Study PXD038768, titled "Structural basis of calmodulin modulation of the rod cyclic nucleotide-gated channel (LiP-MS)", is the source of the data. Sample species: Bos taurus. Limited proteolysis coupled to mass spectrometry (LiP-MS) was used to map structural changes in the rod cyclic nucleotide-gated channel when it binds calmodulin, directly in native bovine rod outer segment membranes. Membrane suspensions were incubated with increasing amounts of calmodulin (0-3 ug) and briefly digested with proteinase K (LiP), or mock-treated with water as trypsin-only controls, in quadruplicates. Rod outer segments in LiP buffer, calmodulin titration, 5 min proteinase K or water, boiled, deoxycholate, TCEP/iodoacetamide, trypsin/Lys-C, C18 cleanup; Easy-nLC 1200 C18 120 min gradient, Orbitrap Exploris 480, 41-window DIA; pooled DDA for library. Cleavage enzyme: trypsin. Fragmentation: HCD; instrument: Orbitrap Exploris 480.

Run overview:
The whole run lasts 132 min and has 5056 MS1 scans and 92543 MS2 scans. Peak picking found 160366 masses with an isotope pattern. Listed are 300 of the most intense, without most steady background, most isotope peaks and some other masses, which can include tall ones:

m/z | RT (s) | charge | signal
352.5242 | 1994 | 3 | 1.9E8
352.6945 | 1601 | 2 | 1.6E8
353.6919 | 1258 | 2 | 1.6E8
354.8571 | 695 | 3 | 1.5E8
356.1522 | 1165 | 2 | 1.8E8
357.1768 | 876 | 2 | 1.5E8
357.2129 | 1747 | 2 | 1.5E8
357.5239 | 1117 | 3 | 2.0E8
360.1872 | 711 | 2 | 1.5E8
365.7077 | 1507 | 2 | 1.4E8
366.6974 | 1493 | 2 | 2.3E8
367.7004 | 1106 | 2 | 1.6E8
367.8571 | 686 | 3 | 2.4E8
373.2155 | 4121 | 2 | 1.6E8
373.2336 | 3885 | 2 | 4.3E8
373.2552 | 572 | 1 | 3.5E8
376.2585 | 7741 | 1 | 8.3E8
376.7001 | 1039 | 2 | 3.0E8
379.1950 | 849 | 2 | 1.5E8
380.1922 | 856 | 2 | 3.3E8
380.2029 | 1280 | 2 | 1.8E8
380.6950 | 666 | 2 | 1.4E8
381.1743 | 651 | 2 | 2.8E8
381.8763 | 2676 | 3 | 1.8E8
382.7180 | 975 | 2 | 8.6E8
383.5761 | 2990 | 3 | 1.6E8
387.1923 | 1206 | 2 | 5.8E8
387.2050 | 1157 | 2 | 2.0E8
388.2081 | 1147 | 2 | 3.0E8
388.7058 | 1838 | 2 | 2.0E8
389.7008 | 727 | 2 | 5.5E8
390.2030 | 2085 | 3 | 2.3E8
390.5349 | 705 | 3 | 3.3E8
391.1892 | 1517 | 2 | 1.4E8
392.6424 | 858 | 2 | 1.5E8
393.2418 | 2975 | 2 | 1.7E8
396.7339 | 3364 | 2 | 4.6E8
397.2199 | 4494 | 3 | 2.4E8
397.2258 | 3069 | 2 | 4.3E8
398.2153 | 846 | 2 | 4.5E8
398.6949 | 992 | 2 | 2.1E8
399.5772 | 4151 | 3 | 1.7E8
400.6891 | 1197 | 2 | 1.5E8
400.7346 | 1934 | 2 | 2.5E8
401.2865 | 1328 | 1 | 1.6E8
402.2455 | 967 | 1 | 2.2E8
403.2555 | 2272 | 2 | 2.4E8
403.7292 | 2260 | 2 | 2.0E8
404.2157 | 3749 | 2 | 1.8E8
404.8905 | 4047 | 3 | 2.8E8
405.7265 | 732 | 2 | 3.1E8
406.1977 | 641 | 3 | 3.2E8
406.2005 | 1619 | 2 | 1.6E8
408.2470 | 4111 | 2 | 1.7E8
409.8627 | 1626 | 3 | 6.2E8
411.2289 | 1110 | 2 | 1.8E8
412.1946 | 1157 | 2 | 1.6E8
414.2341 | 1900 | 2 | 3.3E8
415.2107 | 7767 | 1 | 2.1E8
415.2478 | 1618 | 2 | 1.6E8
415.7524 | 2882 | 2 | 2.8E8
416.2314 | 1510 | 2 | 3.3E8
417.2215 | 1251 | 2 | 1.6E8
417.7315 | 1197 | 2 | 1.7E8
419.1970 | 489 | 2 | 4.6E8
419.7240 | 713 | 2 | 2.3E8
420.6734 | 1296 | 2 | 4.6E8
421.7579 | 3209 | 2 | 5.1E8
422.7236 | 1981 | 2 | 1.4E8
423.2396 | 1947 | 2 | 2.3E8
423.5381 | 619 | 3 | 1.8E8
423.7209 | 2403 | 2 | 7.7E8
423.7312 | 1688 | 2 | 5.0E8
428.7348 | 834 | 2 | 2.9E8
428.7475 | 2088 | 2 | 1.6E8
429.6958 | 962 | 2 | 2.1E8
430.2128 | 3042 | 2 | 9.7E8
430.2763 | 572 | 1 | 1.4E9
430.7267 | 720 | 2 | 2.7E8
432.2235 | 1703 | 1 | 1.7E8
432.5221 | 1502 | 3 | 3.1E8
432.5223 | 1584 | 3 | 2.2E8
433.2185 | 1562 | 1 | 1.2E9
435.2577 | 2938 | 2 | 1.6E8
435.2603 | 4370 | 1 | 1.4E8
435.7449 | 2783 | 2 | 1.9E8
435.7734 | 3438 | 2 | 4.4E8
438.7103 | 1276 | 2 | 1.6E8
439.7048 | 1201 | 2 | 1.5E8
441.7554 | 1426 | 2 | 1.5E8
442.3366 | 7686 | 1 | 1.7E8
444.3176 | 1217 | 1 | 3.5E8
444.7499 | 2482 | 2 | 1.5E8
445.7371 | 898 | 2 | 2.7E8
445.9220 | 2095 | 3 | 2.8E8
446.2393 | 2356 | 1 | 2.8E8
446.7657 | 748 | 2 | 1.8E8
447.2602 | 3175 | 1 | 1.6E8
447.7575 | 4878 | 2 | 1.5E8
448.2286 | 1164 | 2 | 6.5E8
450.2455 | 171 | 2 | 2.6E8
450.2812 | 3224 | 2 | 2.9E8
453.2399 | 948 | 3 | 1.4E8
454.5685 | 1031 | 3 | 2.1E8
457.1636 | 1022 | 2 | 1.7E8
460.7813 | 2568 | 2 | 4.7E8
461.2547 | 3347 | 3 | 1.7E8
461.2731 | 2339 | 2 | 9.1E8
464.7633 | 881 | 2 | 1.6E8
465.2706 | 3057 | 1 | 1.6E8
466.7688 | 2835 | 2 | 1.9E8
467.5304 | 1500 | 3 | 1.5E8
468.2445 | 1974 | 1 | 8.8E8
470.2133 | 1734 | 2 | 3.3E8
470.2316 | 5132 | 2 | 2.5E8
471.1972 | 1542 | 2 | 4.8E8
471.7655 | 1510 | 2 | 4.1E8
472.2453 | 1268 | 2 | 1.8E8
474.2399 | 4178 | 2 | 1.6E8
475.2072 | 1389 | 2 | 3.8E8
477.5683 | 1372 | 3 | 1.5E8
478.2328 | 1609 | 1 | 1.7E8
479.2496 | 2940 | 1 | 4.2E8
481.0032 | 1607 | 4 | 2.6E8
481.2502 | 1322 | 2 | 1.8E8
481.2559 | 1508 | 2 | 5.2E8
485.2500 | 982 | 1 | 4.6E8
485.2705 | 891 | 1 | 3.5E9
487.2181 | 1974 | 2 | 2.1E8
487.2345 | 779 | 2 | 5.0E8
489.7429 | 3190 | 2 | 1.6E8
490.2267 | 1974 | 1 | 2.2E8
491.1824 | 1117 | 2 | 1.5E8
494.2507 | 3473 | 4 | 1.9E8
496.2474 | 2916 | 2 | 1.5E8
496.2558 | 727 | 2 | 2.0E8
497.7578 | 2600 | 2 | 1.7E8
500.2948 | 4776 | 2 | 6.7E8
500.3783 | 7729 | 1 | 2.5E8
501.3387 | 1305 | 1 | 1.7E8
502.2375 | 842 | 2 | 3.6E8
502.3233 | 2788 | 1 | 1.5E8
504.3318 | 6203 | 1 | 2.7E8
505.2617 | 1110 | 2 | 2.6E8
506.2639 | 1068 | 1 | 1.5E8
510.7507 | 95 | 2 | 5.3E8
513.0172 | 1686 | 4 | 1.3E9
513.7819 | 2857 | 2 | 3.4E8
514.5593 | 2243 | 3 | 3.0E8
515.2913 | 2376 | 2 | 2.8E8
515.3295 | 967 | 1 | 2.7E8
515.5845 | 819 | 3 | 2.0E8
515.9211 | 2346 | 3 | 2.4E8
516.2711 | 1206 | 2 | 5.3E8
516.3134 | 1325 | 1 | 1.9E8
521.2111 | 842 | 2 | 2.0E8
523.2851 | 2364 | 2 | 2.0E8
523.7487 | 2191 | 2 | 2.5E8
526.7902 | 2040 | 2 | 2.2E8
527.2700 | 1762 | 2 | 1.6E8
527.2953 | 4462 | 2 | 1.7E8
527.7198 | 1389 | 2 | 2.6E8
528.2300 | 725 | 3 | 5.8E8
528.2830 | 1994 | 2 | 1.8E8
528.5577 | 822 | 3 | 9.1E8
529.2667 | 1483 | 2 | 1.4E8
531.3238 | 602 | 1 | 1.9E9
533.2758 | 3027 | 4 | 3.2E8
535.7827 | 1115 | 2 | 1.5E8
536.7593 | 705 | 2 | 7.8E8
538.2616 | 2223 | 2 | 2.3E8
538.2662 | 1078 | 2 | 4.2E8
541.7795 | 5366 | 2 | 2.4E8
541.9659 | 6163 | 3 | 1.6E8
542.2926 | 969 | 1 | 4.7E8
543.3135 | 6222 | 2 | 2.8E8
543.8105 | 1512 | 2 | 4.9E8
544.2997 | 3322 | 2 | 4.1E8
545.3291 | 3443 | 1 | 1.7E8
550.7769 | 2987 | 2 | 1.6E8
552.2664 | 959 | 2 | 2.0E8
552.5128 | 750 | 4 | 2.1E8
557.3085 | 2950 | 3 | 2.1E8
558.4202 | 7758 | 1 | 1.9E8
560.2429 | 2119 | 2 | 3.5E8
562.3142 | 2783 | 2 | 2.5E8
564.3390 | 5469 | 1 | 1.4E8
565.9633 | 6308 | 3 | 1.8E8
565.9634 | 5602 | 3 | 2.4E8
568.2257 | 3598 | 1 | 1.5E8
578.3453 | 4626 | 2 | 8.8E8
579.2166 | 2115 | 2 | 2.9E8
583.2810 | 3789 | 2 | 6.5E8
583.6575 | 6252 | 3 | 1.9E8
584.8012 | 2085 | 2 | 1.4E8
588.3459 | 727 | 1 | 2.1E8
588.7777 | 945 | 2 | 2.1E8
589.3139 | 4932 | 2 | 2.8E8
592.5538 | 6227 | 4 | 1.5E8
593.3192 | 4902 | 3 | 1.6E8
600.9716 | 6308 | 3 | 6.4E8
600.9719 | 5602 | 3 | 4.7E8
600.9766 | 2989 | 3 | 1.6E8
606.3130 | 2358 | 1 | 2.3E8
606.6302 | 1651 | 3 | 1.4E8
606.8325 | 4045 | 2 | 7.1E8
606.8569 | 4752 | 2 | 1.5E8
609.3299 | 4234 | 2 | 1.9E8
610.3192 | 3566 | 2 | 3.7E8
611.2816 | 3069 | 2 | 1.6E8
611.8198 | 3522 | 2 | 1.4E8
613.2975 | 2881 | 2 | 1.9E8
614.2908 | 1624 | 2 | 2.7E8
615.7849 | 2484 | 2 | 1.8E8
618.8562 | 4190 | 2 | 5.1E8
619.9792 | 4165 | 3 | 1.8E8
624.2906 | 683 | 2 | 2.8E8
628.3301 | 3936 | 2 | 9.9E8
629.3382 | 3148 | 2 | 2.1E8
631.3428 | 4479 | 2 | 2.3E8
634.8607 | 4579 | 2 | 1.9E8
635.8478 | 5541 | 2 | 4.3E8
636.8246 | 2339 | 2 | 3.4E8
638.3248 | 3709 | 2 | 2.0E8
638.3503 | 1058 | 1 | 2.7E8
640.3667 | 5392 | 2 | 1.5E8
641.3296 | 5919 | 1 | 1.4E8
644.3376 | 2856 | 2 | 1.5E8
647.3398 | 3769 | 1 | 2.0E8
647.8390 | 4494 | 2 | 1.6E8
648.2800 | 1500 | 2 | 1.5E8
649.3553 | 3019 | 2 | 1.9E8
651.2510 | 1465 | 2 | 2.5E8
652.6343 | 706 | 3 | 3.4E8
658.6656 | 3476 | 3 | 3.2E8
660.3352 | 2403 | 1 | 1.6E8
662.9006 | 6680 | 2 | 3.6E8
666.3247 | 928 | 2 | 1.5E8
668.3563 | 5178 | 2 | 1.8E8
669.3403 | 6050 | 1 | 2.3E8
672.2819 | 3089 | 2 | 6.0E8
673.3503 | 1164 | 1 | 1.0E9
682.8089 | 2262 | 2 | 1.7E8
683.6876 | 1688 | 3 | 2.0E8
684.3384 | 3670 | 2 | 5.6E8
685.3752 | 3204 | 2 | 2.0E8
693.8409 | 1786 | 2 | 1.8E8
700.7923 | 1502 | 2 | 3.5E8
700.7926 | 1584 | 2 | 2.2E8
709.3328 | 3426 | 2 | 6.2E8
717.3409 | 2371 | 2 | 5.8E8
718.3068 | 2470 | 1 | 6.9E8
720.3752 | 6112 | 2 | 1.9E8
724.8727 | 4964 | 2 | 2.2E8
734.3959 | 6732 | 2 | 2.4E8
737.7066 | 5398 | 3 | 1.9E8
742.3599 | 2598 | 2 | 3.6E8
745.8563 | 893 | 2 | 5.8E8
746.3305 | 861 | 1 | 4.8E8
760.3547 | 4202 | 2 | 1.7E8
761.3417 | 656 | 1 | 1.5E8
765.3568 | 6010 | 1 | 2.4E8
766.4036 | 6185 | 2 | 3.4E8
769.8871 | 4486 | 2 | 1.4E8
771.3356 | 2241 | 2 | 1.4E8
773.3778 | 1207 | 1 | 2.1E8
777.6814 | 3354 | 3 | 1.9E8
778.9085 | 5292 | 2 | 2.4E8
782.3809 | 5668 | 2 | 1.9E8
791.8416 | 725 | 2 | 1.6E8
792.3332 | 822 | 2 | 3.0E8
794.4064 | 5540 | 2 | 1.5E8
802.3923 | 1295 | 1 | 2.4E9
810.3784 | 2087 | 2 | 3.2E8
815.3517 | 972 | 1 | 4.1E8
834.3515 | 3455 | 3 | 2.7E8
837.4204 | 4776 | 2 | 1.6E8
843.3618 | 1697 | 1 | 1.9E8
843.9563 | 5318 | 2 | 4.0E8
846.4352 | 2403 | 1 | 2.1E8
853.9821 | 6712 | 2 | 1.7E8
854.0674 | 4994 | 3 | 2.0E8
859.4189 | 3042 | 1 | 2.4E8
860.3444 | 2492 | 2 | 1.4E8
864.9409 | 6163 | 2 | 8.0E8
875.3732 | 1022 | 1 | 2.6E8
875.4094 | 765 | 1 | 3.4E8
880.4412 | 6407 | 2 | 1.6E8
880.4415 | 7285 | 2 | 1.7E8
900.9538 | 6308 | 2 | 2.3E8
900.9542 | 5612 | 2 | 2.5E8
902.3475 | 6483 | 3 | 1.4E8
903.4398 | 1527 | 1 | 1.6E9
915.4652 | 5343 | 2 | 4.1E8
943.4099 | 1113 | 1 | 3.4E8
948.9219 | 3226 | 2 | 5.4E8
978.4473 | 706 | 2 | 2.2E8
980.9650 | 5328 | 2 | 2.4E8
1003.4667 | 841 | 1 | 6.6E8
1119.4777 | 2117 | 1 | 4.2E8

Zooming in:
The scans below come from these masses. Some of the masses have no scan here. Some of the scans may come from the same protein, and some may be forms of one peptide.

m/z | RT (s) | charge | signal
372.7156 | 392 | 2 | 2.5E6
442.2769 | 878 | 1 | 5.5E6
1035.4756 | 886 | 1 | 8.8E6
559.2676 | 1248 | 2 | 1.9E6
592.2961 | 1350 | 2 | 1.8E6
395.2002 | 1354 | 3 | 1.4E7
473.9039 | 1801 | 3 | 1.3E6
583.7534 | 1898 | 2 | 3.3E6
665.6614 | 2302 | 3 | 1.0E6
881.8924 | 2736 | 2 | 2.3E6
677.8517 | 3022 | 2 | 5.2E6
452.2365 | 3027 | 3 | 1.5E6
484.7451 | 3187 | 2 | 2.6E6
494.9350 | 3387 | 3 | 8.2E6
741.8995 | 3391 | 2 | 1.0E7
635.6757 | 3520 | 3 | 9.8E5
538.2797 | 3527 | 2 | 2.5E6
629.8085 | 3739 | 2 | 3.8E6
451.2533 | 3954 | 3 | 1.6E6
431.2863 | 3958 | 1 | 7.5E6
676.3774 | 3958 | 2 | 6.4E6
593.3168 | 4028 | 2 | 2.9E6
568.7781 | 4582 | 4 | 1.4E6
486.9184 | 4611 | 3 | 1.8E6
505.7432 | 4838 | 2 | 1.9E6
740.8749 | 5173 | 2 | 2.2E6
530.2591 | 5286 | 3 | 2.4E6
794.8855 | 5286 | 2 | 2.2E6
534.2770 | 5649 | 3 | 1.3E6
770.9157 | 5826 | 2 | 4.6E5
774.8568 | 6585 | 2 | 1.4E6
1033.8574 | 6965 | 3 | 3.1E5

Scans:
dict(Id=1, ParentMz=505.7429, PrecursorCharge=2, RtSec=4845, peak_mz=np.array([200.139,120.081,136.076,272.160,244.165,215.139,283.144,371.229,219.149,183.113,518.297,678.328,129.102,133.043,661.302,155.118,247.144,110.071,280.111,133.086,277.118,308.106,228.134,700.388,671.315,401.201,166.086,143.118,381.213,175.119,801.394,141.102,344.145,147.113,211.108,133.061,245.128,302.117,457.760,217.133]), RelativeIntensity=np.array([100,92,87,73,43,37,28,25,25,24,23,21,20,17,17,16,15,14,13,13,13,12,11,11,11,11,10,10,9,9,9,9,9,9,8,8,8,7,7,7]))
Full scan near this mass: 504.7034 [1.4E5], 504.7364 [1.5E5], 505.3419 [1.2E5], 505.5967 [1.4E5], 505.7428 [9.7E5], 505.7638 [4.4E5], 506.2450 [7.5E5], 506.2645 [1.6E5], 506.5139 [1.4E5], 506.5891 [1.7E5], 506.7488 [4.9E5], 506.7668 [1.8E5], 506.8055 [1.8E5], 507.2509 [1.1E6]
Putative peptide: no peptide assigned

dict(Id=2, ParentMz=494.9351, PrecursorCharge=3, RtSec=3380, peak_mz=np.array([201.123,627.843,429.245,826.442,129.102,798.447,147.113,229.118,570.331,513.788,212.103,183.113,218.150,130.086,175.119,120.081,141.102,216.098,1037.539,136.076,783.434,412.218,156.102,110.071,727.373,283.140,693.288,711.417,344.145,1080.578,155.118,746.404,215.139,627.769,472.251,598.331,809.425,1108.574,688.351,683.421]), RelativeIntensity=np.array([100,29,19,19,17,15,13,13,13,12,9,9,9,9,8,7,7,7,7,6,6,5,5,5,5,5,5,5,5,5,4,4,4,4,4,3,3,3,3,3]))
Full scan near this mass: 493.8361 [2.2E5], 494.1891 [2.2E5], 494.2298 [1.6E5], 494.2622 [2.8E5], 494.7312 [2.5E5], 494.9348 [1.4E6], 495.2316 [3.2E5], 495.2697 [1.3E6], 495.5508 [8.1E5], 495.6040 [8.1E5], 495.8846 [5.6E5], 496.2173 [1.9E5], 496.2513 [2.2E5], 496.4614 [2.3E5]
Putative peptide: DLDISRPGTVPNAK (confidence 0.99)
Fragment matches:
147.113	y1 +K
218.150	y2 +A
429.245	y4 +PN
783.434	y8
513.788	y10++ +SR
570.331	y11++ +I
627.843	y12++ +D
229.118	b2 +DL
344.145	b3 +D
129.102	y1-H2O
130.086	y1-NH3
412.218	y4-NH3
201.123	a2
212.103	int(PN)
283.140	int(PNA)
472.251	int(DISR)

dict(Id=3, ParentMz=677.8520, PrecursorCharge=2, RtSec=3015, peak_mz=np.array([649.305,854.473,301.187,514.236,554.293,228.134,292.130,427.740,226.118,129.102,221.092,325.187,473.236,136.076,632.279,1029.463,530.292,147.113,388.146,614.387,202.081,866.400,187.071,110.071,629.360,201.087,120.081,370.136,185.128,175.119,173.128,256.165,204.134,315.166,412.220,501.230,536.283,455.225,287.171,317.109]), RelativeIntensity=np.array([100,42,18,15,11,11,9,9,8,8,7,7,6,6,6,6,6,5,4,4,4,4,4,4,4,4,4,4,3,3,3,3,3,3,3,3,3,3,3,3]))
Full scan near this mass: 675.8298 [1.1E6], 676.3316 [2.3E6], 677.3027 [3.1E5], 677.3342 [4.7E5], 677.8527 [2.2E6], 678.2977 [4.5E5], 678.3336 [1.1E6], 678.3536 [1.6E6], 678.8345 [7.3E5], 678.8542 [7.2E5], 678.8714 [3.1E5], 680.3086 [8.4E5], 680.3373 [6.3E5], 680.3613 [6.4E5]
Putative peptide: ADSGGLPQVTQPGK (confidence 0.99)
Fragment matches:
147.113	y1 +K
204.134	y2 +G
301.187	y3 +P
530.292	y5 +TQ
629.360	y6 +V
854.473	y8 +PQ
427.740	y8++
187.071	b2 +AD
388.146	b5 +SGG
501.230	b6 +L
129.102	y1-H2O
412.220	y4-NH3
370.136	b5-H2O
473.236	a6
202.081	int(SGG)
228.134	int(GGL)
315.166	int(SGGL)
317.109	int(DSGG)
325.187	int(PQV)
554.293	int(PQVTQ)

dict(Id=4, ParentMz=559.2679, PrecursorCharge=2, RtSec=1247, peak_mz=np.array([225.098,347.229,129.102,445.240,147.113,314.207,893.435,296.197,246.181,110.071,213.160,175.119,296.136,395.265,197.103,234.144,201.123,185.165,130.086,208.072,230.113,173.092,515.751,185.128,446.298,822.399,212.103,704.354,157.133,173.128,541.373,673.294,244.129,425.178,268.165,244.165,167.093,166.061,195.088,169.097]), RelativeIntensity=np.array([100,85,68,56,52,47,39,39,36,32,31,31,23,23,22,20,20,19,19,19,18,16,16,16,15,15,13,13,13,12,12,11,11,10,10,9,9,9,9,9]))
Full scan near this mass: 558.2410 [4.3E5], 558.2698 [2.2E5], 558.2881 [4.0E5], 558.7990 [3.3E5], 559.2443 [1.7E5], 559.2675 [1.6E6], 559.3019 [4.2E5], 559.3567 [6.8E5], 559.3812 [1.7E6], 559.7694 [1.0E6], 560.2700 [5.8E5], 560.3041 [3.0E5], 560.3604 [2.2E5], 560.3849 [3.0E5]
Putative peptide: SHAEFTPNSK (confidence 0.99)
Fragment matches:
147.113	y1 +K
234.144	y2 +S
445.240	y4 +PN
822.399	y7 +EFT
893.435	y8 +A
515.751	y9++ +H
225.098	b2 +SH
296.136	b3 +A
425.178	b4 +E
673.294	b6 +FT
129.102	y1-H2O
130.086	y1-NH3
197.103	a2
212.103	int(PN)
110.071	immonium H

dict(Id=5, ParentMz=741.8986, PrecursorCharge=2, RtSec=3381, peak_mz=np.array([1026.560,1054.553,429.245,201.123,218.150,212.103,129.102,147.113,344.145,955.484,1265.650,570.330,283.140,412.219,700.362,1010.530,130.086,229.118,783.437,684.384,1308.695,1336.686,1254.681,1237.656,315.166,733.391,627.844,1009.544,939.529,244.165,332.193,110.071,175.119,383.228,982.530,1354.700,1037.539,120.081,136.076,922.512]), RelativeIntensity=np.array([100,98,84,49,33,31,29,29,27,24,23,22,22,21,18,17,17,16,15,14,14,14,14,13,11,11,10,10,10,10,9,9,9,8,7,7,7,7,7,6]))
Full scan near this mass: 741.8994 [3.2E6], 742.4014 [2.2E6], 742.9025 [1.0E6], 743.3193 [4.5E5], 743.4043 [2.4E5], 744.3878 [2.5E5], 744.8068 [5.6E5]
The same neutral mass as scan 2, in a different charge state and at about the same time. Recurring here: scan 2's b2, b3, y1, y2, y4, y8, y11++ and y12++.
Putative peptide: DLDISRPGTVPNAK (confidence 0.99)
Fragment matches:
147.113	y1 +K
218.150	y2 +A
332.193	y3 +N
429.245	y4 +P
783.437	y8
939.529	y9 +R
1026.560	y10 +S
570.330	y11++ +I
1254.681	y12 +D
627.844	y12++
684.384	y13++ +L
229.118	b2 +DL
344.145	b3 +D
700.362	b6 +ISR
955.484	b9 +PGT
1054.553	b10 +V
1265.650	b12 +PN
1336.686	b13 +A
129.102	y1-H2O
130.086	y1-NH3
315.166	y3-NH3
412.219	y4-NH3
922.512	y9-NH3
1009.544	y10-NH3
1237.656	y12-NH3
201.123	a2
1308.695	a13
733.391	precursor-NH3++
212.103	int(PN)
283.140	int(PNA)

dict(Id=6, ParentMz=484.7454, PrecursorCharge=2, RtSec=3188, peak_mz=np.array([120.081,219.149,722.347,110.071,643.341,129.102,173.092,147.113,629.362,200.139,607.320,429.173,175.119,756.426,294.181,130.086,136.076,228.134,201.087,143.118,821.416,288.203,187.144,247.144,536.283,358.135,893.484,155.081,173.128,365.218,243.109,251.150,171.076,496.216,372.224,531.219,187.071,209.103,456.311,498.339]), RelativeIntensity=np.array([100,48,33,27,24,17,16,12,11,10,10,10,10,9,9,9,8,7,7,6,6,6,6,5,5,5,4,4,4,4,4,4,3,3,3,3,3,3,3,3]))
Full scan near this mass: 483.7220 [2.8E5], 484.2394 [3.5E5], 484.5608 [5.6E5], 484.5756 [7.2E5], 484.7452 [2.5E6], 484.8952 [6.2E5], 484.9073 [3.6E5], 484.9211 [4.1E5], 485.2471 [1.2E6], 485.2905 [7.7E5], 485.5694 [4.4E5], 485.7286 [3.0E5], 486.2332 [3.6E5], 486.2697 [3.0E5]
Putative peptide: FVDAGNAFK (confidence 0.99)
Fragment matches:
147.113	y1 +K
294.181	y2 +F
365.218	y3 +A
536.283	y5 +GN
607.320	y6 +A
722.347	y7 +D
821.416	y8 +V
247.144	b2 +FV
129.102	y1-H2O
130.086	y1-NH3
219.149	a2
187.071	int(DA)
243.109	int(AGN)
358.135	int(DAGN)
120.081	immonium F

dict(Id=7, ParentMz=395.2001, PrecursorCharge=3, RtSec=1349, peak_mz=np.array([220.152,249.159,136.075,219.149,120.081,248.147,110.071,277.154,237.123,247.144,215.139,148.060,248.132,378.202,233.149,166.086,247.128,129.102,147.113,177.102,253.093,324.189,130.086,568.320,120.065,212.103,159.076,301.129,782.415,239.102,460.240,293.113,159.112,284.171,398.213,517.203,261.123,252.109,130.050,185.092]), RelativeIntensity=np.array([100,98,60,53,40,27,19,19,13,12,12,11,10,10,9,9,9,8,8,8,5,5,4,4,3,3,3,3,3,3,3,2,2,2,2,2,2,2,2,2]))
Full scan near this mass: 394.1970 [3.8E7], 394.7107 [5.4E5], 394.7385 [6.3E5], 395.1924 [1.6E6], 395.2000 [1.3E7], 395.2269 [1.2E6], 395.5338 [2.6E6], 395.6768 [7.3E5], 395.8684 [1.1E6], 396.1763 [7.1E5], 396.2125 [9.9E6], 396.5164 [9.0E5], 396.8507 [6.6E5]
Putative peptide: TYHDVGLNHK (confidence 0.95)
Fragment matches:
147.113	y1 +K
284.171	y2 +H
398.213	y3 +N
568.320	y5 +GL
782.415	y7 +DV
460.240	y8++ +H
517.203	b4
129.102	y1-H2O
130.086	y1-NH3
237.123	a2
110.071	immonium H
136.075	immonium Y

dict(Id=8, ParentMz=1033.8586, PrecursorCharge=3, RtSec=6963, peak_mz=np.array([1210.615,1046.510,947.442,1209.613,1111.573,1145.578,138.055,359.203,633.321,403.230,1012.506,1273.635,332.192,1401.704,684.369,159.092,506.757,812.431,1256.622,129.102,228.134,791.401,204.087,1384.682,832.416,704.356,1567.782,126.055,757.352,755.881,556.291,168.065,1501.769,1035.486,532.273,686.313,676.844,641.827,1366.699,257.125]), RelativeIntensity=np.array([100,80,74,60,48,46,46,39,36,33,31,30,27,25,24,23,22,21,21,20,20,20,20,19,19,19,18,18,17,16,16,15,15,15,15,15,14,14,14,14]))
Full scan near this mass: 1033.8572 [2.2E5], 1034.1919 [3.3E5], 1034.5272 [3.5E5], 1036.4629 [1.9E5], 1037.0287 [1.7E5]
Putative peptide: KQVEGAAQEAVTSAGTAVQQVVDQATEAGQK (confidence 0.99)
Fragment matches:
332.192	y3 +GQK
403.230	y4 +A
532.273	y5 +E
633.321	y6 +T
704.356	y7 +A
832.416	y8 +Q
947.442	y9 +D
1046.510	y10 +V
1145.578	y11 +V
1273.635	y12 +Q
1401.704	y13 +Q
684.369	b7
812.431	b8 +Q
1012.506	b10 +EA
506.757	b10++
1111.573	b11 +V
556.291	b11++
1384.682	b28++
129.102	y1-H2O
1256.622	y12-NH3
676.844	b14-H2O++
755.881	b16-H2O++
791.401	b17-H2O++
228.134	int(QV)
257.125	int(QQ)

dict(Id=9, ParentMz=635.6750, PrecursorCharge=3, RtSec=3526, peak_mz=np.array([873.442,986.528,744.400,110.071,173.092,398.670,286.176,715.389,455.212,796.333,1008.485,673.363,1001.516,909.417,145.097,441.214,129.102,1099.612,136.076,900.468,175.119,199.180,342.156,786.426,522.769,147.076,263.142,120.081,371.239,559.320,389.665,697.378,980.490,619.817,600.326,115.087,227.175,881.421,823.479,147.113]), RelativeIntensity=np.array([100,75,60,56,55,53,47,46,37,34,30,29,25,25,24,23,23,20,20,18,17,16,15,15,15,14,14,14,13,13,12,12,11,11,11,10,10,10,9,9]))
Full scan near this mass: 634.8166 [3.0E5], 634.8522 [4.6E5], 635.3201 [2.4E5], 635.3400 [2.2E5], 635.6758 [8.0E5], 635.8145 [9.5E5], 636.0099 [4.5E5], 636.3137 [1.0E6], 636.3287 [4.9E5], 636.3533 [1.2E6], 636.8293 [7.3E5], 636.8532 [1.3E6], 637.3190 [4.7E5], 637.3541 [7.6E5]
Putative peptide: GNRPAILTYHDVGLNHK (confidence 0.90)
Fragment matches:
147.113	y1 +K
823.479	b8
986.528	b9 +Y
619.817	b11++ +HD
129.102	y1-H2O
110.071	immonium H
136.076	immonium Y
Likely co-fragmented peptide: TALLEANSTPVR (2+), giving b2 173.092, y1 175.119, b3 286.176, y3 371.239, y5 559.320, y6 673.363, y7 744.400, y8 873.442, y10 1099.612

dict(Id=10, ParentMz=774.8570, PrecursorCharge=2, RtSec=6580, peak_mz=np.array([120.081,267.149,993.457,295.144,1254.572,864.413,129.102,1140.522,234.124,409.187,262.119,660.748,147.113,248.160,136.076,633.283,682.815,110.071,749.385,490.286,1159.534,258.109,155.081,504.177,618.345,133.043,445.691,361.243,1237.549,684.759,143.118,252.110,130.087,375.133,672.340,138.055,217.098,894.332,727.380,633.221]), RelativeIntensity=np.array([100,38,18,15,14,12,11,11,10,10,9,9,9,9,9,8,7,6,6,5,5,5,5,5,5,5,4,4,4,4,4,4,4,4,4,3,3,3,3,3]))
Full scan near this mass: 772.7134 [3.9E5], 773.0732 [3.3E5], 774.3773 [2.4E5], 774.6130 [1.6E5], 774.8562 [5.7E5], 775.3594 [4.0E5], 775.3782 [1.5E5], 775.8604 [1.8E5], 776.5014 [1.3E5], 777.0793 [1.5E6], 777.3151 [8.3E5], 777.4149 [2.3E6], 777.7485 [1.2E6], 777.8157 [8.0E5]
Putative peptide: FFNFEDMQEITK (confidence 0.99)
Fragment matches:
147.113	y1 +K
248.160	y2 +T
361.243	y3 +I
490.286	y4 +E
618.345	y5 +Q
749.385	y6 +M
864.413	y7 +D
993.457	y8 +E
1140.522	y9 +F
1254.572	y10 +N
295.144	b2 +FF
409.187	b3 +N
129.102	y1-H2O
130.087	y1-NH3
1237.549	y10-NH3
267.149	a2
234.124	int(FN-CO)
258.109	int(QE)
262.119	int(FN)
375.133	int(DMQ)
504.177	int(EDMQ)
120.081	immonium F

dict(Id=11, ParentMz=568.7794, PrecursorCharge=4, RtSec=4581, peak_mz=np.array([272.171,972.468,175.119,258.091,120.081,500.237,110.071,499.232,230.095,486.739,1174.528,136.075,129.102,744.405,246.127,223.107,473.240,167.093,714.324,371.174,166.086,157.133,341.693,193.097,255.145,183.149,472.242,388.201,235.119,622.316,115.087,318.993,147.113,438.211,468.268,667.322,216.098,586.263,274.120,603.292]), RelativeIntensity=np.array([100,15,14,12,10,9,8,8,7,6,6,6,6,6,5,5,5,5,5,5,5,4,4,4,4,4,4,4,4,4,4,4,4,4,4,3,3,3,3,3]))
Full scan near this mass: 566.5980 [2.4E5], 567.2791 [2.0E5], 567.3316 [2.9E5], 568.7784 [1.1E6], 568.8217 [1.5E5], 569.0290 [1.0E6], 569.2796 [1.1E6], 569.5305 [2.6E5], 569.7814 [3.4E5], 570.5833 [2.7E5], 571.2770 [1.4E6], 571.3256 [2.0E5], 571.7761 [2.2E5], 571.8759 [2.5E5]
Putative peptide: no reliable match

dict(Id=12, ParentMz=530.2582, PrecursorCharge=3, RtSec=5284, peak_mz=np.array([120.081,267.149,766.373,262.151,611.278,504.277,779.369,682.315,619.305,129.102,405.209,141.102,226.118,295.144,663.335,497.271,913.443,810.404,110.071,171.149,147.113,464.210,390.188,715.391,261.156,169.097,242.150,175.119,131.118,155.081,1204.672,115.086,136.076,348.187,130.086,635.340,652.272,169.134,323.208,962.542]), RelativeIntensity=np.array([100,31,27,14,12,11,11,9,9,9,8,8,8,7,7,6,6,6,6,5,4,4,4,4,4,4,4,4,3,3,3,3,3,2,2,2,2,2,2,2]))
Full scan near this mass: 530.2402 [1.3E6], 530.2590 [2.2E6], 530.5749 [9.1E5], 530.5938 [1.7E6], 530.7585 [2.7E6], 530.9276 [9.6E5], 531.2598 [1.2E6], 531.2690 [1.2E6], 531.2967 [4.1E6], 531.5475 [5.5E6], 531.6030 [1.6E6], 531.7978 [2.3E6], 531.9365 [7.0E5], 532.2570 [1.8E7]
Putative peptide: KYEELFPAFSDSR (confidence 0.99)
Fragment matches:
175.119	y1 +R
262.151	y2 +S
464.210	y4 +SD
611.278	y5 +F
682.315	y6 +A
779.369	y7 +P
390.188	y7++
663.335	b5
810.404	b6 +F
635.340	a5
141.102	int(PA-CO)
169.097	int(PA)
120.081	immonium F
136.076	immonium Y

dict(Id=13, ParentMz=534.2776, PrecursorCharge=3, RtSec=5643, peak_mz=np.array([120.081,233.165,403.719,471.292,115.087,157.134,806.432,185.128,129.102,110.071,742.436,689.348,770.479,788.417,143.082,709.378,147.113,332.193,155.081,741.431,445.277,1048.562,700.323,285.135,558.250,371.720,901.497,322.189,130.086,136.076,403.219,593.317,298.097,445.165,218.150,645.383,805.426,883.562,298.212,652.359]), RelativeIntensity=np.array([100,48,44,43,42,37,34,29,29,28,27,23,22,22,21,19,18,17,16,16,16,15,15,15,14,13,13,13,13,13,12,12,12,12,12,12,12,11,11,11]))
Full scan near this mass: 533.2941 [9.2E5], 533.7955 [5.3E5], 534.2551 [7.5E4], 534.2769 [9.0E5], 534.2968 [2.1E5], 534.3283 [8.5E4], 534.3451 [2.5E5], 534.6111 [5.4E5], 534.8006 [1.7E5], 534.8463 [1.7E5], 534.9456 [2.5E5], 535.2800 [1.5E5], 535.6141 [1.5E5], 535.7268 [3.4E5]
Putative peptide: AALC[Carbamidomethyl]HFIVDELNAK (confidence 0.99)
Fragment matches:
147.113	y1 +K
218.150	y2 +A
332.193	y3 +N
445.277	y4 +L
689.348	y6 +DE
788.417	y7 +V
901.497	y8 +I
1048.562	y9 +F
593.317	y10++ +H
143.082	b2 +AA
700.323	b6
129.102	y1-H2O
130.086	y1-NH3
115.087	a2
157.134	int(AL-CO)
185.128	int(AL)
285.135	int(HF)
298.097	int(C[Carbamidomethyl]H)
445.165	int(C[Carbamidomethyl]HF)
558.250	int(LC[Carbamidomethyl]HF)
110.071	immonium H
120.081	immonium F

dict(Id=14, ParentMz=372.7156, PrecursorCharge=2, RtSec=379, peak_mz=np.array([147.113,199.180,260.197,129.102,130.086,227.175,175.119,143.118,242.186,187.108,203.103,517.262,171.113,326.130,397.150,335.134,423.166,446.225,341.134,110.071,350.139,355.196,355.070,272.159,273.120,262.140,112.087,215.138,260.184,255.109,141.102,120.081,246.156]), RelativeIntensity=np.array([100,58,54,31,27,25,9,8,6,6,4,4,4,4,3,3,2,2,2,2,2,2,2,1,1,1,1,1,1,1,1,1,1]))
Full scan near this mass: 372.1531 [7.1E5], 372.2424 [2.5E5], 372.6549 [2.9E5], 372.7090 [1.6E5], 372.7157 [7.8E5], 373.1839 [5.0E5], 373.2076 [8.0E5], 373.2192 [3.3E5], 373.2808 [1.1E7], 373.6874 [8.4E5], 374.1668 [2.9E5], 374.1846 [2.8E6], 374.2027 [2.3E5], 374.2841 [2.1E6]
Putative peptide: KVPSADK (confidence 0.50)
Fragment matches:
147.113	y1 +K
262.140	y2 +D
517.262	y5 +PSA
129.102	y1-H2O
130.086	y1-NH3
355.196	int(VPSA)

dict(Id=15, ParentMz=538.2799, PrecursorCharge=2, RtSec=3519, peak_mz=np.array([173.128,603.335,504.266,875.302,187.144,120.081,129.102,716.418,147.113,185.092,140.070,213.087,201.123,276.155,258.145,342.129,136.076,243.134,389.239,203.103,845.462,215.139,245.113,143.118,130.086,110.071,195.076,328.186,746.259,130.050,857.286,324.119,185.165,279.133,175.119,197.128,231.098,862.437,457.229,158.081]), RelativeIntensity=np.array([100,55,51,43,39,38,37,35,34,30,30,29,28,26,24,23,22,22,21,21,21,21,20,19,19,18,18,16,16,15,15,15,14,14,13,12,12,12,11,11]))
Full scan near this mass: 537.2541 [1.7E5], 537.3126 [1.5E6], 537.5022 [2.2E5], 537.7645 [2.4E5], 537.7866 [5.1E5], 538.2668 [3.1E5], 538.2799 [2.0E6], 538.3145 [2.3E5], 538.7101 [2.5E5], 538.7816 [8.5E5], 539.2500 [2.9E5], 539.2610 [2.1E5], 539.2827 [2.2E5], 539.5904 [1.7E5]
Putative peptide: ETELVDIEK (confidence 0.99)
Fragment matches:
147.113	y1 +K
276.155	y2 +E
389.239	y3 +I
504.266	y4 +D
603.335	y5 +V
716.418	y6 +L
845.462	y7 +E
231.098	b2 +ET
129.102	y1-H2O
130.086	y1-NH3
258.145	y2-H2O
213.087	b2-H2O
342.129	b3-H2O
203.103	a2
328.186	int(LVD)
457.229	int(ELVD)

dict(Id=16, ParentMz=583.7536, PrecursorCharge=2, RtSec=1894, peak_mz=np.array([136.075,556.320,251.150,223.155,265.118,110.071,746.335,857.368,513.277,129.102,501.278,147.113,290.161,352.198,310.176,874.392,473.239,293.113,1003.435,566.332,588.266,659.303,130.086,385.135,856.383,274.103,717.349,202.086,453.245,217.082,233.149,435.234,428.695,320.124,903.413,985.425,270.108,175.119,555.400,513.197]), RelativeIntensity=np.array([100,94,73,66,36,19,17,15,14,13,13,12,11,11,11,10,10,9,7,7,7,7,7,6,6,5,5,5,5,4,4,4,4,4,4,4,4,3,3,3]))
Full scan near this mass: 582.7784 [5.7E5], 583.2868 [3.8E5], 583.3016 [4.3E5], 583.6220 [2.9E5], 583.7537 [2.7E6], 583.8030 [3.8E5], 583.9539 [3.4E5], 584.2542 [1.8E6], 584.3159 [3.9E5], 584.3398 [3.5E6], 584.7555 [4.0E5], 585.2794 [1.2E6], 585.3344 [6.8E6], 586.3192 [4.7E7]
Putative peptide: YEQSADYYK (confidence 0.99)
Fragment matches:
147.113	y1 +K
310.176	y2 +Y
473.239	y3 +Y
588.266	y4 +D
659.303	y5 +A
746.335	y6 +S
874.392	y7 +Q
1003.435	y8 +E
293.113	b2 +YE
129.102	y1-H2O
130.086	y1-NH3
856.383	y7-H2O
857.368	y7-NH3
428.695	y7-H2O++
985.425	y8-H2O
265.118	a2
274.103	int(SAD)
513.197	int(ADYY)
136.075	immonium Y

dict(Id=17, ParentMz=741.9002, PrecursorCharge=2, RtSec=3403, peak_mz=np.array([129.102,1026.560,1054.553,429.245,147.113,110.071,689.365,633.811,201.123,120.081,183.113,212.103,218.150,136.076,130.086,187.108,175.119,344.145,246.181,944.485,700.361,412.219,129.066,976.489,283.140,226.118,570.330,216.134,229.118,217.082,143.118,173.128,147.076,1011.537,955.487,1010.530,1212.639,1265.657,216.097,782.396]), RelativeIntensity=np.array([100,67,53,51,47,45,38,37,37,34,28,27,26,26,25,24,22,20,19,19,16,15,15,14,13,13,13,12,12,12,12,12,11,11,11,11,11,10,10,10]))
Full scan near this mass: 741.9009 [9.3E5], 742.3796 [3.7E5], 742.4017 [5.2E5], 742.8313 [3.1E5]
Same neutral mass as scan 2, at another charge and at about the same time. The peaks in common include that scan's b2, b3, y1, y2, y4 and y11++.
Putative peptide: DLDISRPGTVPNAK (confidence 0.99)
Fragment matches:
147.113	y1 +K
218.150	y2 +A
429.245	y4 +PN
1026.560	y10
570.330	y11++ +I
229.118	b2 +DL
344.145	b3 +D
700.361	b6 +ISR
955.487	b9 +PGT
1054.553	b10 +V
1265.657	b12 +PN
129.102	y1-H2O
130.086	y1-NH3
412.219	y4-NH3
201.123	a2
212.103	int(PN)
283.140	int(PNA)

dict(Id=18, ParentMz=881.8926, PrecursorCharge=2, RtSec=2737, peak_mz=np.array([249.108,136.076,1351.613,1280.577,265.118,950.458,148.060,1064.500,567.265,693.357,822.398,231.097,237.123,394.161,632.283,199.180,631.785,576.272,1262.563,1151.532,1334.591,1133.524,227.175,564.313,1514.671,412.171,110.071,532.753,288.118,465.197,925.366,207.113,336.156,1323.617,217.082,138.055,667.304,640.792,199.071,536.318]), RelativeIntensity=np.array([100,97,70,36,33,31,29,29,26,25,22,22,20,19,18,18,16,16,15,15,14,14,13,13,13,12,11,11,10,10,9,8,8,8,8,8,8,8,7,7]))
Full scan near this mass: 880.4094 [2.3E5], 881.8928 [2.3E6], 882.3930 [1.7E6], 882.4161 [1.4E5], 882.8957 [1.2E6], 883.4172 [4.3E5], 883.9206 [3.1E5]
Putative peptide: LLEAHEEQNSEAYTE (confidence 0.99)
Fragment matches:
148.060	y1 +E
249.108	y2 +T
412.171	y3 +Y
227.175	b2 +LL
564.313	b5 +EAH
693.357	b6 +E
822.398	b7 +E
950.458	b8 +Q
1064.500	b9 +N
532.753	b9++
1151.532	b10 +S
576.272	b10++
1280.577	b11 +E
640.792	b11++
1351.613	b12 +A
1514.671	b13 +Y
231.097	y2-H2O
394.161	y3-H2O
465.197	y4-H2O
1133.524	b10-H2O
567.265	b10-H2O++
1262.563	b11-H2O
631.785	b11-H2O++
632.283	b11-NH3++
1334.591	b12-NH3
667.304	b12-H2O++
199.180	a2
536.318	a5
1323.617	a12
199.071	int(SE-H2O)
217.082	int(SE)
237.123	int(YT-CO)
265.118	int(YT)
288.118	int(SEA)
336.156	int(AYT)
110.071	immonium H
136.076	immonium Y

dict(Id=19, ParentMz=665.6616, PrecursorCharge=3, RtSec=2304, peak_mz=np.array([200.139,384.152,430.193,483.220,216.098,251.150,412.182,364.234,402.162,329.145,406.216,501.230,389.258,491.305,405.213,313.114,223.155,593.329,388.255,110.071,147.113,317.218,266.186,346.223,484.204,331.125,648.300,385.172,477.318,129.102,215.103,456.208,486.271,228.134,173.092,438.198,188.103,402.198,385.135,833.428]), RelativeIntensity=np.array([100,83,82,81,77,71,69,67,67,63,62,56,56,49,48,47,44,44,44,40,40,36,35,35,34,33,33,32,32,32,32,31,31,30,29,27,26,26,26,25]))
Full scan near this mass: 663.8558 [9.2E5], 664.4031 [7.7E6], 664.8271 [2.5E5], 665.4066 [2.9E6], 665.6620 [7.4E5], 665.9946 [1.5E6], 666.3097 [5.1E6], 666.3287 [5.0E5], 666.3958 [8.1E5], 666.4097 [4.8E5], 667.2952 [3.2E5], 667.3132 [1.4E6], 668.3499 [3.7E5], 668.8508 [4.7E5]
Putative peptide: NILENTPENHPDHSHLK (confidence 0.60)
Fragment matches:
147.113	y1 +K
833.428	y7
228.134	b2 +NI
129.102	y1-H2O
200.139	a2
110.071	immonium H

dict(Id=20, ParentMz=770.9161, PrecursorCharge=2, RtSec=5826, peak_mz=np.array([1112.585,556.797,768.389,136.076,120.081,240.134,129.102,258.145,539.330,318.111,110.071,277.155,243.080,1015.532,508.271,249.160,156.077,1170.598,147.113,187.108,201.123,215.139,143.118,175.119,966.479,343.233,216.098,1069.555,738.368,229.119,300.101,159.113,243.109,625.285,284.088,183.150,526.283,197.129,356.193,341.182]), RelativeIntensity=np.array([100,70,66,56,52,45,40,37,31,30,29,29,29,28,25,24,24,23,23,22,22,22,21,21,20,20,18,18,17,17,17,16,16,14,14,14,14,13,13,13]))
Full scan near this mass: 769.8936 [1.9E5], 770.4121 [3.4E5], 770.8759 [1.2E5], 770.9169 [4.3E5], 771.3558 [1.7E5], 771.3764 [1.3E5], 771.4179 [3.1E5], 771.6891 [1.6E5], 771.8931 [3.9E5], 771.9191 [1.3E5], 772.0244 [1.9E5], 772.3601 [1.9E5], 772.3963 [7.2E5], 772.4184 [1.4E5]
Putative peptide: LSGLTSTLPDTVLSH (confidence 0.99)
Fragment matches:
156.077	y1 +H
243.109	y2 +S
356.193	y3 +L
768.389	y7
1069.555	y10 +STL
1170.598	y11 +T
201.123	b2 +LS
258.145	b3 +G
240.134	b3-H2O
110.071	immonium H

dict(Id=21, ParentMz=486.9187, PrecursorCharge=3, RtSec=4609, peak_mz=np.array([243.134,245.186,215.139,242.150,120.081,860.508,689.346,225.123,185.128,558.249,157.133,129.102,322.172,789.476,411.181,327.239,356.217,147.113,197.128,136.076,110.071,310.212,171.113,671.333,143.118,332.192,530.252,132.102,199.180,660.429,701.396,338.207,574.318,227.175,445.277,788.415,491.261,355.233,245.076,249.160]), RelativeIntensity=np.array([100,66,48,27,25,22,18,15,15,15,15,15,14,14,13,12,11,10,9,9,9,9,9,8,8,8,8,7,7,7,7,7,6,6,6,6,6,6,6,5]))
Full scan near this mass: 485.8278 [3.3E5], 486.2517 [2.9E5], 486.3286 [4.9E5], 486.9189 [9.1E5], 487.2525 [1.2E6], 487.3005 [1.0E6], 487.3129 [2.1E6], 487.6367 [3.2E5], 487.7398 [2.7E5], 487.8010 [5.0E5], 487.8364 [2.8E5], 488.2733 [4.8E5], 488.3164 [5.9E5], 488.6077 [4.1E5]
Relative to scan 13, the neutral mass is about 142.08 Da lighter. Shared peaks include scan 13's y1, y3, y4, y6 and y7. Moved by the same mass: scan 13's b6 to 558.249 (b4 here).
Putative peptide: LC[Carbamidomethyl]HFIVDELNAK (confidence 0.99)
Fragment matches:
147.113	y1 +K
332.192	y3 +NA
445.277	y4 +L
574.318	y5 +E
689.346	y6 +D
788.415	y7 +V
411.181	b3 +LC[Carbamidomethyl]H
558.249	b4 +F
671.333	b5 +I
129.102	y1-H2O
530.252	a4
110.071	immonium H
120.081	immonium F

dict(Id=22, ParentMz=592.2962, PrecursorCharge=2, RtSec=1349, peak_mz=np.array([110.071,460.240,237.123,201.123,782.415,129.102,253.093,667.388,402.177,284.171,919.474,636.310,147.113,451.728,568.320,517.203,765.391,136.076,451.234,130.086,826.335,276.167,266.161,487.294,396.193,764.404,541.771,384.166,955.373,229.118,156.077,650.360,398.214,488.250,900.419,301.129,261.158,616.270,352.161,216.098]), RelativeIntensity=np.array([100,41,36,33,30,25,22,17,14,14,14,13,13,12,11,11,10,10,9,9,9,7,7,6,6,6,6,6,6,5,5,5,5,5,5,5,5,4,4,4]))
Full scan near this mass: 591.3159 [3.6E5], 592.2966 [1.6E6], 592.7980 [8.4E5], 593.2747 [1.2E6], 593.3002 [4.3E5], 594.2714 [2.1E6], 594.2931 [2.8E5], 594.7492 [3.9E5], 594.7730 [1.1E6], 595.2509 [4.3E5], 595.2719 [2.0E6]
The same neutral mass as scan 7, at another charge and at about the same time. The peaks in common include scan 7's b4, y1, y2, y3, y5, y7 and y8++.
Putative peptide: TYHDVGLNHK (confidence 0.99)
Fragment matches:
147.113	y1 +K
284.171	y2 +H
398.214	y3 +N
568.320	y5 +GL
667.388	y6 +V
782.415	y7 +D
919.474	y8 +H
460.240	y8++
541.771	y9++ +Y
402.177	b3 +TYH
517.203	b4 +D
616.270	b5 +V
900.419	b8 +GLN
129.102	y1-H2O
130.086	y1-NH3
266.161	y2-H2O
650.360	y6-NH3
764.404	y7-H2O
765.391	y7-NH3
451.234	y8-H2O++
451.728	y8-NH3++
384.166	b3-H2O
237.123	a2
253.093	int(HD)
301.129	int(YH)
352.161	int(HDV)
110.071	immonium H
136.076	immonium Y

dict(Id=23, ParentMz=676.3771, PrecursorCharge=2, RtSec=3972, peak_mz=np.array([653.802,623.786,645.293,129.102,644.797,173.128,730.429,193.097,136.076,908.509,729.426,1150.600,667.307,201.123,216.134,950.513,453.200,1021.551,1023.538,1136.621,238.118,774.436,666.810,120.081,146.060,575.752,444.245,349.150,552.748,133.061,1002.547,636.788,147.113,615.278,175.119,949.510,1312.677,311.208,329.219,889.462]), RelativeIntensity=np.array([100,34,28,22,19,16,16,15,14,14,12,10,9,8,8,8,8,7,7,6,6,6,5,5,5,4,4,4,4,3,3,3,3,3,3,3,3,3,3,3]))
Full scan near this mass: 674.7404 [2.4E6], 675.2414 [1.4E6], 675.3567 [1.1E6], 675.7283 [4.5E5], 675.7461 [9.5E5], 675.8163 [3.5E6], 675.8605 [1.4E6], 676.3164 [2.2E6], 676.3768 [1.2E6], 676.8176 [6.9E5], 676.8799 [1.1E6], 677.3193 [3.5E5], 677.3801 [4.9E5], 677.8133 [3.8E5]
Putative peptide: SKLDPTTTTFLK (confidence 0.90)
Fragment matches:
147.113	y1 +K
908.509	y8
1023.538	y9 +D
1136.621	y10 +L
216.134	b2 +SK
329.219	b3 +L
444.245	b4 +D
129.102	y1-H2O
311.208	b3-H2O
120.081	immonium F

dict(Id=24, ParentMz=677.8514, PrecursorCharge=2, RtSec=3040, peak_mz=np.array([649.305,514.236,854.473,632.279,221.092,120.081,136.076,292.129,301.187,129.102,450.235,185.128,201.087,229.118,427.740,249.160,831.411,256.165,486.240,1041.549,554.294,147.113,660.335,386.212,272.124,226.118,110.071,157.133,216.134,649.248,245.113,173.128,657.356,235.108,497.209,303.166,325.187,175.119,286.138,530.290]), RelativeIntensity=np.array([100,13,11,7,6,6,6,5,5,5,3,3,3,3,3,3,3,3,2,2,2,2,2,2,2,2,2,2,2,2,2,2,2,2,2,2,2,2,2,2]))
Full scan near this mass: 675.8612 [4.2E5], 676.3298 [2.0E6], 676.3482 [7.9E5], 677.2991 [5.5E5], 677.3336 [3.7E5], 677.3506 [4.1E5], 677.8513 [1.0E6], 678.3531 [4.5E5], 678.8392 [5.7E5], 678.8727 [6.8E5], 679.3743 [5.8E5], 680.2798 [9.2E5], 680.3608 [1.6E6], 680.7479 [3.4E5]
Same precursor as scan 3 and at about the same time. Shared peaks include that scan's y1, y3, y5, y8 and y8++.
Putative peptide: ADSGGLPQVTQPGK (confidence 0.60)
Fragment matches:
147.113	y1 +K
301.187	y3 +PG
530.290	y5 +TQ
854.473	y8 +PQV
427.740	y8++
129.102	y1-H2O

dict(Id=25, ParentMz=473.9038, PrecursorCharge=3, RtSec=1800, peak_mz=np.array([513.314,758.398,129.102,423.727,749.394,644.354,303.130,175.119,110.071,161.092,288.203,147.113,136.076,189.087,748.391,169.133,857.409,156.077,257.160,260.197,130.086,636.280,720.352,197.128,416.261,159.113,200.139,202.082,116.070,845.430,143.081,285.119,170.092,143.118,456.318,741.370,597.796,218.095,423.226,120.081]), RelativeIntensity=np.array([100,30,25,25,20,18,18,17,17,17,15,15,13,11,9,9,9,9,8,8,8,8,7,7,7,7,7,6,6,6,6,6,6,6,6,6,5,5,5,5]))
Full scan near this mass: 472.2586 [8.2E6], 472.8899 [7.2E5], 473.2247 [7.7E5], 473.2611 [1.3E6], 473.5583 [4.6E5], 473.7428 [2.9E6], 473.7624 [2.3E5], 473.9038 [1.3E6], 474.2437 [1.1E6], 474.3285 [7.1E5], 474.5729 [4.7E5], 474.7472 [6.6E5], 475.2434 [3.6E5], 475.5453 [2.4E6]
Putative peptide: AGPSLHHSTEDLR (confidence 0.90)
Fragment matches:
175.119	y1 +R
288.203	y2 +L
720.352	y6
857.409	y7 +H
597.796	y10++ +SLH
110.071	immonium H

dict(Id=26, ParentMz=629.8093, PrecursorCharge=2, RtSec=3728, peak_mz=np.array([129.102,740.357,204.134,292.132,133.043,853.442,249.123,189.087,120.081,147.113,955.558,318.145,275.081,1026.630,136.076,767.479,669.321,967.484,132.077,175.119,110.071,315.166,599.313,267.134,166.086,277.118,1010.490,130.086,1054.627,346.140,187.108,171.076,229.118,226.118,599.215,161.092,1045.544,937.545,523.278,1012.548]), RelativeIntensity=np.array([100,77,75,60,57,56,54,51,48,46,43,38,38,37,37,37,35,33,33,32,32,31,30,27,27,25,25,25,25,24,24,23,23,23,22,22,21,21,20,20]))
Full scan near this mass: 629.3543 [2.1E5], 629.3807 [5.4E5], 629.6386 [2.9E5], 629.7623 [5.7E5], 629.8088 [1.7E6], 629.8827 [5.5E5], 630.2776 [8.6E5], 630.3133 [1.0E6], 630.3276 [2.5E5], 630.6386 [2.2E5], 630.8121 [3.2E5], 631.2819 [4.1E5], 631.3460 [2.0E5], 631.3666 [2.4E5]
Putative peptide: KADPQEAINC[Carbamidomethyl]L (confidence 0.99)
Fragment matches:
292.132	y2 +C[Carbamidomethyl]L
315.166	b3 +KAD
669.321	b6 +PQE
740.357	b7 +A
853.442	b8 +I
967.484	b9 +N
133.043	immonium C(cam)

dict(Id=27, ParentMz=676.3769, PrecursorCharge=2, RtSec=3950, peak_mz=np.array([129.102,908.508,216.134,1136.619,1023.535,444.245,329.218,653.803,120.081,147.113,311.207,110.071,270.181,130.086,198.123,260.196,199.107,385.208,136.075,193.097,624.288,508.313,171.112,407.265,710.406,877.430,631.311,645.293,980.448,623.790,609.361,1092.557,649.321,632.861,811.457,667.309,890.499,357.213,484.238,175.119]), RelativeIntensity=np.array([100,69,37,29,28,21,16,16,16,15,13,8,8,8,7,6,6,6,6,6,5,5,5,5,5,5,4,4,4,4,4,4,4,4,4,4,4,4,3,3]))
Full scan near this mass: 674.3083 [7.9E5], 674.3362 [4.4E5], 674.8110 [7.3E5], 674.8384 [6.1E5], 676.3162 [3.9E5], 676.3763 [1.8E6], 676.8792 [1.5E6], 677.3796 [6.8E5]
Same precursor as scan 23 and at about the same time. Shared peaks include scan 23's b2, b3, b4, y1, y8, y9 and y10.
Putative peptide: SKLDPTTTTFLK (confidence 0.99)
Fragment matches:
147.113	y1 +K
260.196	y2 +L
407.265	y3 +F
508.313	y4 +T
609.361	y5 +T
710.406	y6 +T
811.457	y7 +T
908.508	y8 +P
1023.535	y9 +D
1136.619	y10 +L
632.861	y11++ +K
216.134	b2 +SK
329.218	b3 +L
444.245	b4 +D
1092.557	b10
129.102	y1-H2O
130.086	y1-NH3
890.499	y8-H2O
198.123	b2-H2O
199.107	b2-NH3
311.207	b3-H2O
357.213	int(KLD)
649.321	int(PTTTTF)
120.081	immonium F

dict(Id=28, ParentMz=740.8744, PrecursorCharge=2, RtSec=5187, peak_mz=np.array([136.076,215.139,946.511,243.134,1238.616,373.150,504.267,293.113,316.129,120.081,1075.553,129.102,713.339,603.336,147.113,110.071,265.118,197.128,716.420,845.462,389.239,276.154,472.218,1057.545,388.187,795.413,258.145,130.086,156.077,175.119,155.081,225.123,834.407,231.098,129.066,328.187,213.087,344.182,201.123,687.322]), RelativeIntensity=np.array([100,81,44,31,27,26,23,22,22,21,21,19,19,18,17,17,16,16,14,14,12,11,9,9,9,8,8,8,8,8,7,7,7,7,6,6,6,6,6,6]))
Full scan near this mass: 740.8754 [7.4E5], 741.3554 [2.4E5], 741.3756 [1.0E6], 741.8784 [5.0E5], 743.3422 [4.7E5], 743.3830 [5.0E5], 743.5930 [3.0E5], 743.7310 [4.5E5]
Relative to scan 15, the neutral mass is about 405.19 Da heavier. The peaks in common include scan 15's y1, y2, y3, y4, y5, y6 and y7.
Putative peptide: EIYETELVDIEK (confidence 0.99)
Fragment matches:
147.113	y1 +K
276.154	y2 +E
389.239	y3 +I
504.267	y4 +D
603.336	y5 +V
716.420	y6 +L
845.462	y7 +E
946.511	y8 +T
1075.553	y9 +E
1238.616	y10 +Y
243.134	b2 +EI
129.102	y1-H2O
130.086	y1-NH3
258.145	y2-H2O
1057.545	y9-H2O
225.123	b2-H2O
388.187	b3-H2O
215.139	a2
213.087	int(ET-H2O)
231.098	int(ET)
265.118	int(YE-CO)
293.113	int(YE)
328.187	int(LVD)
344.182	int(TEL)
136.076	immonium Y

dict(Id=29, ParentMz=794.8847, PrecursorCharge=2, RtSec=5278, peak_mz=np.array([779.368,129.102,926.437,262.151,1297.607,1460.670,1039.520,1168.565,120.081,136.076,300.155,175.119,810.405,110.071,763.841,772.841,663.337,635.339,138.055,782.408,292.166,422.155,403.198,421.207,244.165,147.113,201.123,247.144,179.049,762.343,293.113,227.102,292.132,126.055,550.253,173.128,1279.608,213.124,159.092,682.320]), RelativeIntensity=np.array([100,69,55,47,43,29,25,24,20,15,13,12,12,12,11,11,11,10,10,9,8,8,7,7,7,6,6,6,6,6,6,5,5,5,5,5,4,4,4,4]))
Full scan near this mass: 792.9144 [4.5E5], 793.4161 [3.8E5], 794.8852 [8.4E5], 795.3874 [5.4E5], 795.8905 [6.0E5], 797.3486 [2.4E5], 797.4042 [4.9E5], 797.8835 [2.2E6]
Same neutral mass as scan 12, in a different charge state and at about the same time. Shared peaks include that scan's b5, b6, y1, y2, y6 and y7.
Putative peptide: KYEELFPAFSDSR (confidence 0.99)
Fragment matches:
175.119	y1 +R
262.151	y2 +S
682.320	y6
779.368	y7 +P
926.437	y8 +F
1039.520	y9 +L
1168.565	y10 +E
1297.607	y11 +E
1460.670	y12 +Y
292.166	b2 +KY
421.207	b3 +E
550.253	b4 +E
663.337	b5 +L
810.405	b6 +F
762.343	y7-NH3
403.198	b3-H2O
635.339	a5
782.408	a6
293.113	int(YE)
422.155	int(YEE)
120.081	immonium F
136.076	immonium Y

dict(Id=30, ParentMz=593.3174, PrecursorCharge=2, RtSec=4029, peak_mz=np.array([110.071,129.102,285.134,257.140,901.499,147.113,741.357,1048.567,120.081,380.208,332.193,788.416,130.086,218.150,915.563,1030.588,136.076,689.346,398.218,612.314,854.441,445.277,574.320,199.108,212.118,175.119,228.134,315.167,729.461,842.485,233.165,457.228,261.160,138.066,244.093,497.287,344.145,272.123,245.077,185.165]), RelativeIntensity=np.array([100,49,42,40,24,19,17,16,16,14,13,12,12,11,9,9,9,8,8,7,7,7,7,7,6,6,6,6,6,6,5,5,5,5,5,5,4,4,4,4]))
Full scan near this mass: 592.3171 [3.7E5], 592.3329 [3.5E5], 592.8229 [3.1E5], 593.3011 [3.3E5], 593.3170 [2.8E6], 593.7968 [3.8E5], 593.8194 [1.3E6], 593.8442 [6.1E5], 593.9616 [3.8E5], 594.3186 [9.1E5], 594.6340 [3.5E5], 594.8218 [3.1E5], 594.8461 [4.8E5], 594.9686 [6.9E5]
Against scan 21, this peptide measures about 273.11 Da lighter. The peaks in common include that scan's y1, y3, y4, y5, y6 and y7. Moved by the same mass: scan 21's b4 to 285.134 (b2 here), b5 to 398.218 (b3 here).
Putative peptide: HFIVDELNAK (confidence 0.99)
Fragment matches:
147.113	y1 +K
218.150	y2 +A
332.193	y3 +N
445.277	y4 +L
574.320	y5 +E
689.346	y6 +D
788.416	y7 +V
901.499	y8 +I
1048.567	y9 +F
285.134	b2 +HF
398.218	b3 +I
497.287	b4 +V
612.314	b5 +D
741.357	b6 +E
854.441	b7 +L
129.102	y1-H2O
130.086	y1-NH3
315.167	y3-NH3
380.208	b3-H2O
257.140	a2
228.134	int(LN)
233.165	int(FI-CO)
245.077	int(DE)
261.160	int(FI)
344.145	int(VDE)
457.228	int(IVDE)
110.071	immonium H
120.081	immonium F

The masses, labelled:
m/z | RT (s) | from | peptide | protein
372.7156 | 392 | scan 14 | KVPSADK (only a guess) | SLC4A5, if the peptide is right
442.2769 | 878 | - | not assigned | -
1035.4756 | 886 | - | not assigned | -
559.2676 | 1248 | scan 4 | SHAEFTPNSK | B2M
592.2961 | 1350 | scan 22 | TYHDVGLNHK | NDRG4
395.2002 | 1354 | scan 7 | TYHDVGLNHK | NDRG4
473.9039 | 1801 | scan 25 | AGPSLHHSTEDLR | SLC4A5
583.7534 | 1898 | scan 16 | YEQSADYYK | NAPA (or a close relative)
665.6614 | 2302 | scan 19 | NILENTPENHPDHSHLK (uncertain) | ITSN1, if the peptide is right
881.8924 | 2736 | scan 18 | LLEAHEEQNSEAYTE | NAPB
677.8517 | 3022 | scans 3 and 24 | ADSGGLPQVTQPGK | NDRG4
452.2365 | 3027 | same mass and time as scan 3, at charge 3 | ADSGGLPQVTQPGK | NDRG4
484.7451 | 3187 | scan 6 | FVDAGNAFK | NAPA
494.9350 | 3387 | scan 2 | DLDISRPGTVPNAK | NDRG4
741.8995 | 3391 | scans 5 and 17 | DLDISRPGTVPNAK | NDRG4
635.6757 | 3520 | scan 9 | GNRPAILTYHDVGLNHK | NDRG4
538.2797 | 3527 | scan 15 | ETELVDIEK | NAPA (or a close relative)
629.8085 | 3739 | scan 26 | KADPQEAINC[Carbamidomethyl]L | NAPA (or a close relative)
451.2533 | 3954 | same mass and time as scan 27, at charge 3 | SKLDPTTTTFLK | NDRG4
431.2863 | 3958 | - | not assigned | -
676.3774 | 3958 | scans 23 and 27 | SKLDPTTTTFLK | NDRG4
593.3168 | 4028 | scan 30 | HFIVDELNAK | NAPB
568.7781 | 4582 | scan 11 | not assigned | -
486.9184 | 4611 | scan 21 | LC[Carbamidomethyl]HFIVDELNAK | NAPB
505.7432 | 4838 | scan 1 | not assigned | -
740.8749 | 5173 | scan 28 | EIYETELVDIEK | NAPA (or a close relative)
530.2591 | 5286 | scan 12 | KYEELFPAFSDSR | NAPA
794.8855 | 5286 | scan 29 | KYEELFPAFSDSR | NAPA
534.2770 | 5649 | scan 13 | AALC[Carbamidomethyl]HFIVDELNAK | NAPB
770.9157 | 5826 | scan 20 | LSGLTSTLPDTVLSH | NDRG4
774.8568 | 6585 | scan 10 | FFNFEDMQEITK | NDRG4
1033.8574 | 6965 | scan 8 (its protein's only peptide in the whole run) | KQVEGAAQEAVTSAGTAVQQVVDQATEAGQK | ADIRF (rests on one peptide)

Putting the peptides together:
- Scans 2, 3, 5, 7, 9, 10, 17, 20, 22, 23 and 27: 7 peptides of NDRG family member 4 (NDRG4, A0AAA9SKQ0). These scans cover residues 28-44, 50-61, 154-168, 210-223, 248-259 and 261-274 of its 425 residues. Scan 24 may belong here too.
- Scans 6, 12, 15, 16, 26, 28 and 29: 6 peptides of Alpha-soluble NSF attachment protein (NAPA, P81125). These scans cover residues 85-104, 129-140, 145-153 and 227-239 of its 295 residues. 4 of the peptides could also come from a close relative.
- Scans 13, 18, 21 and 30: 4 peptides of Beta-soluble NSF attachment protein (NAPB, P81126). These scans cover residues 209-222 and 247-261 of its 298 residues.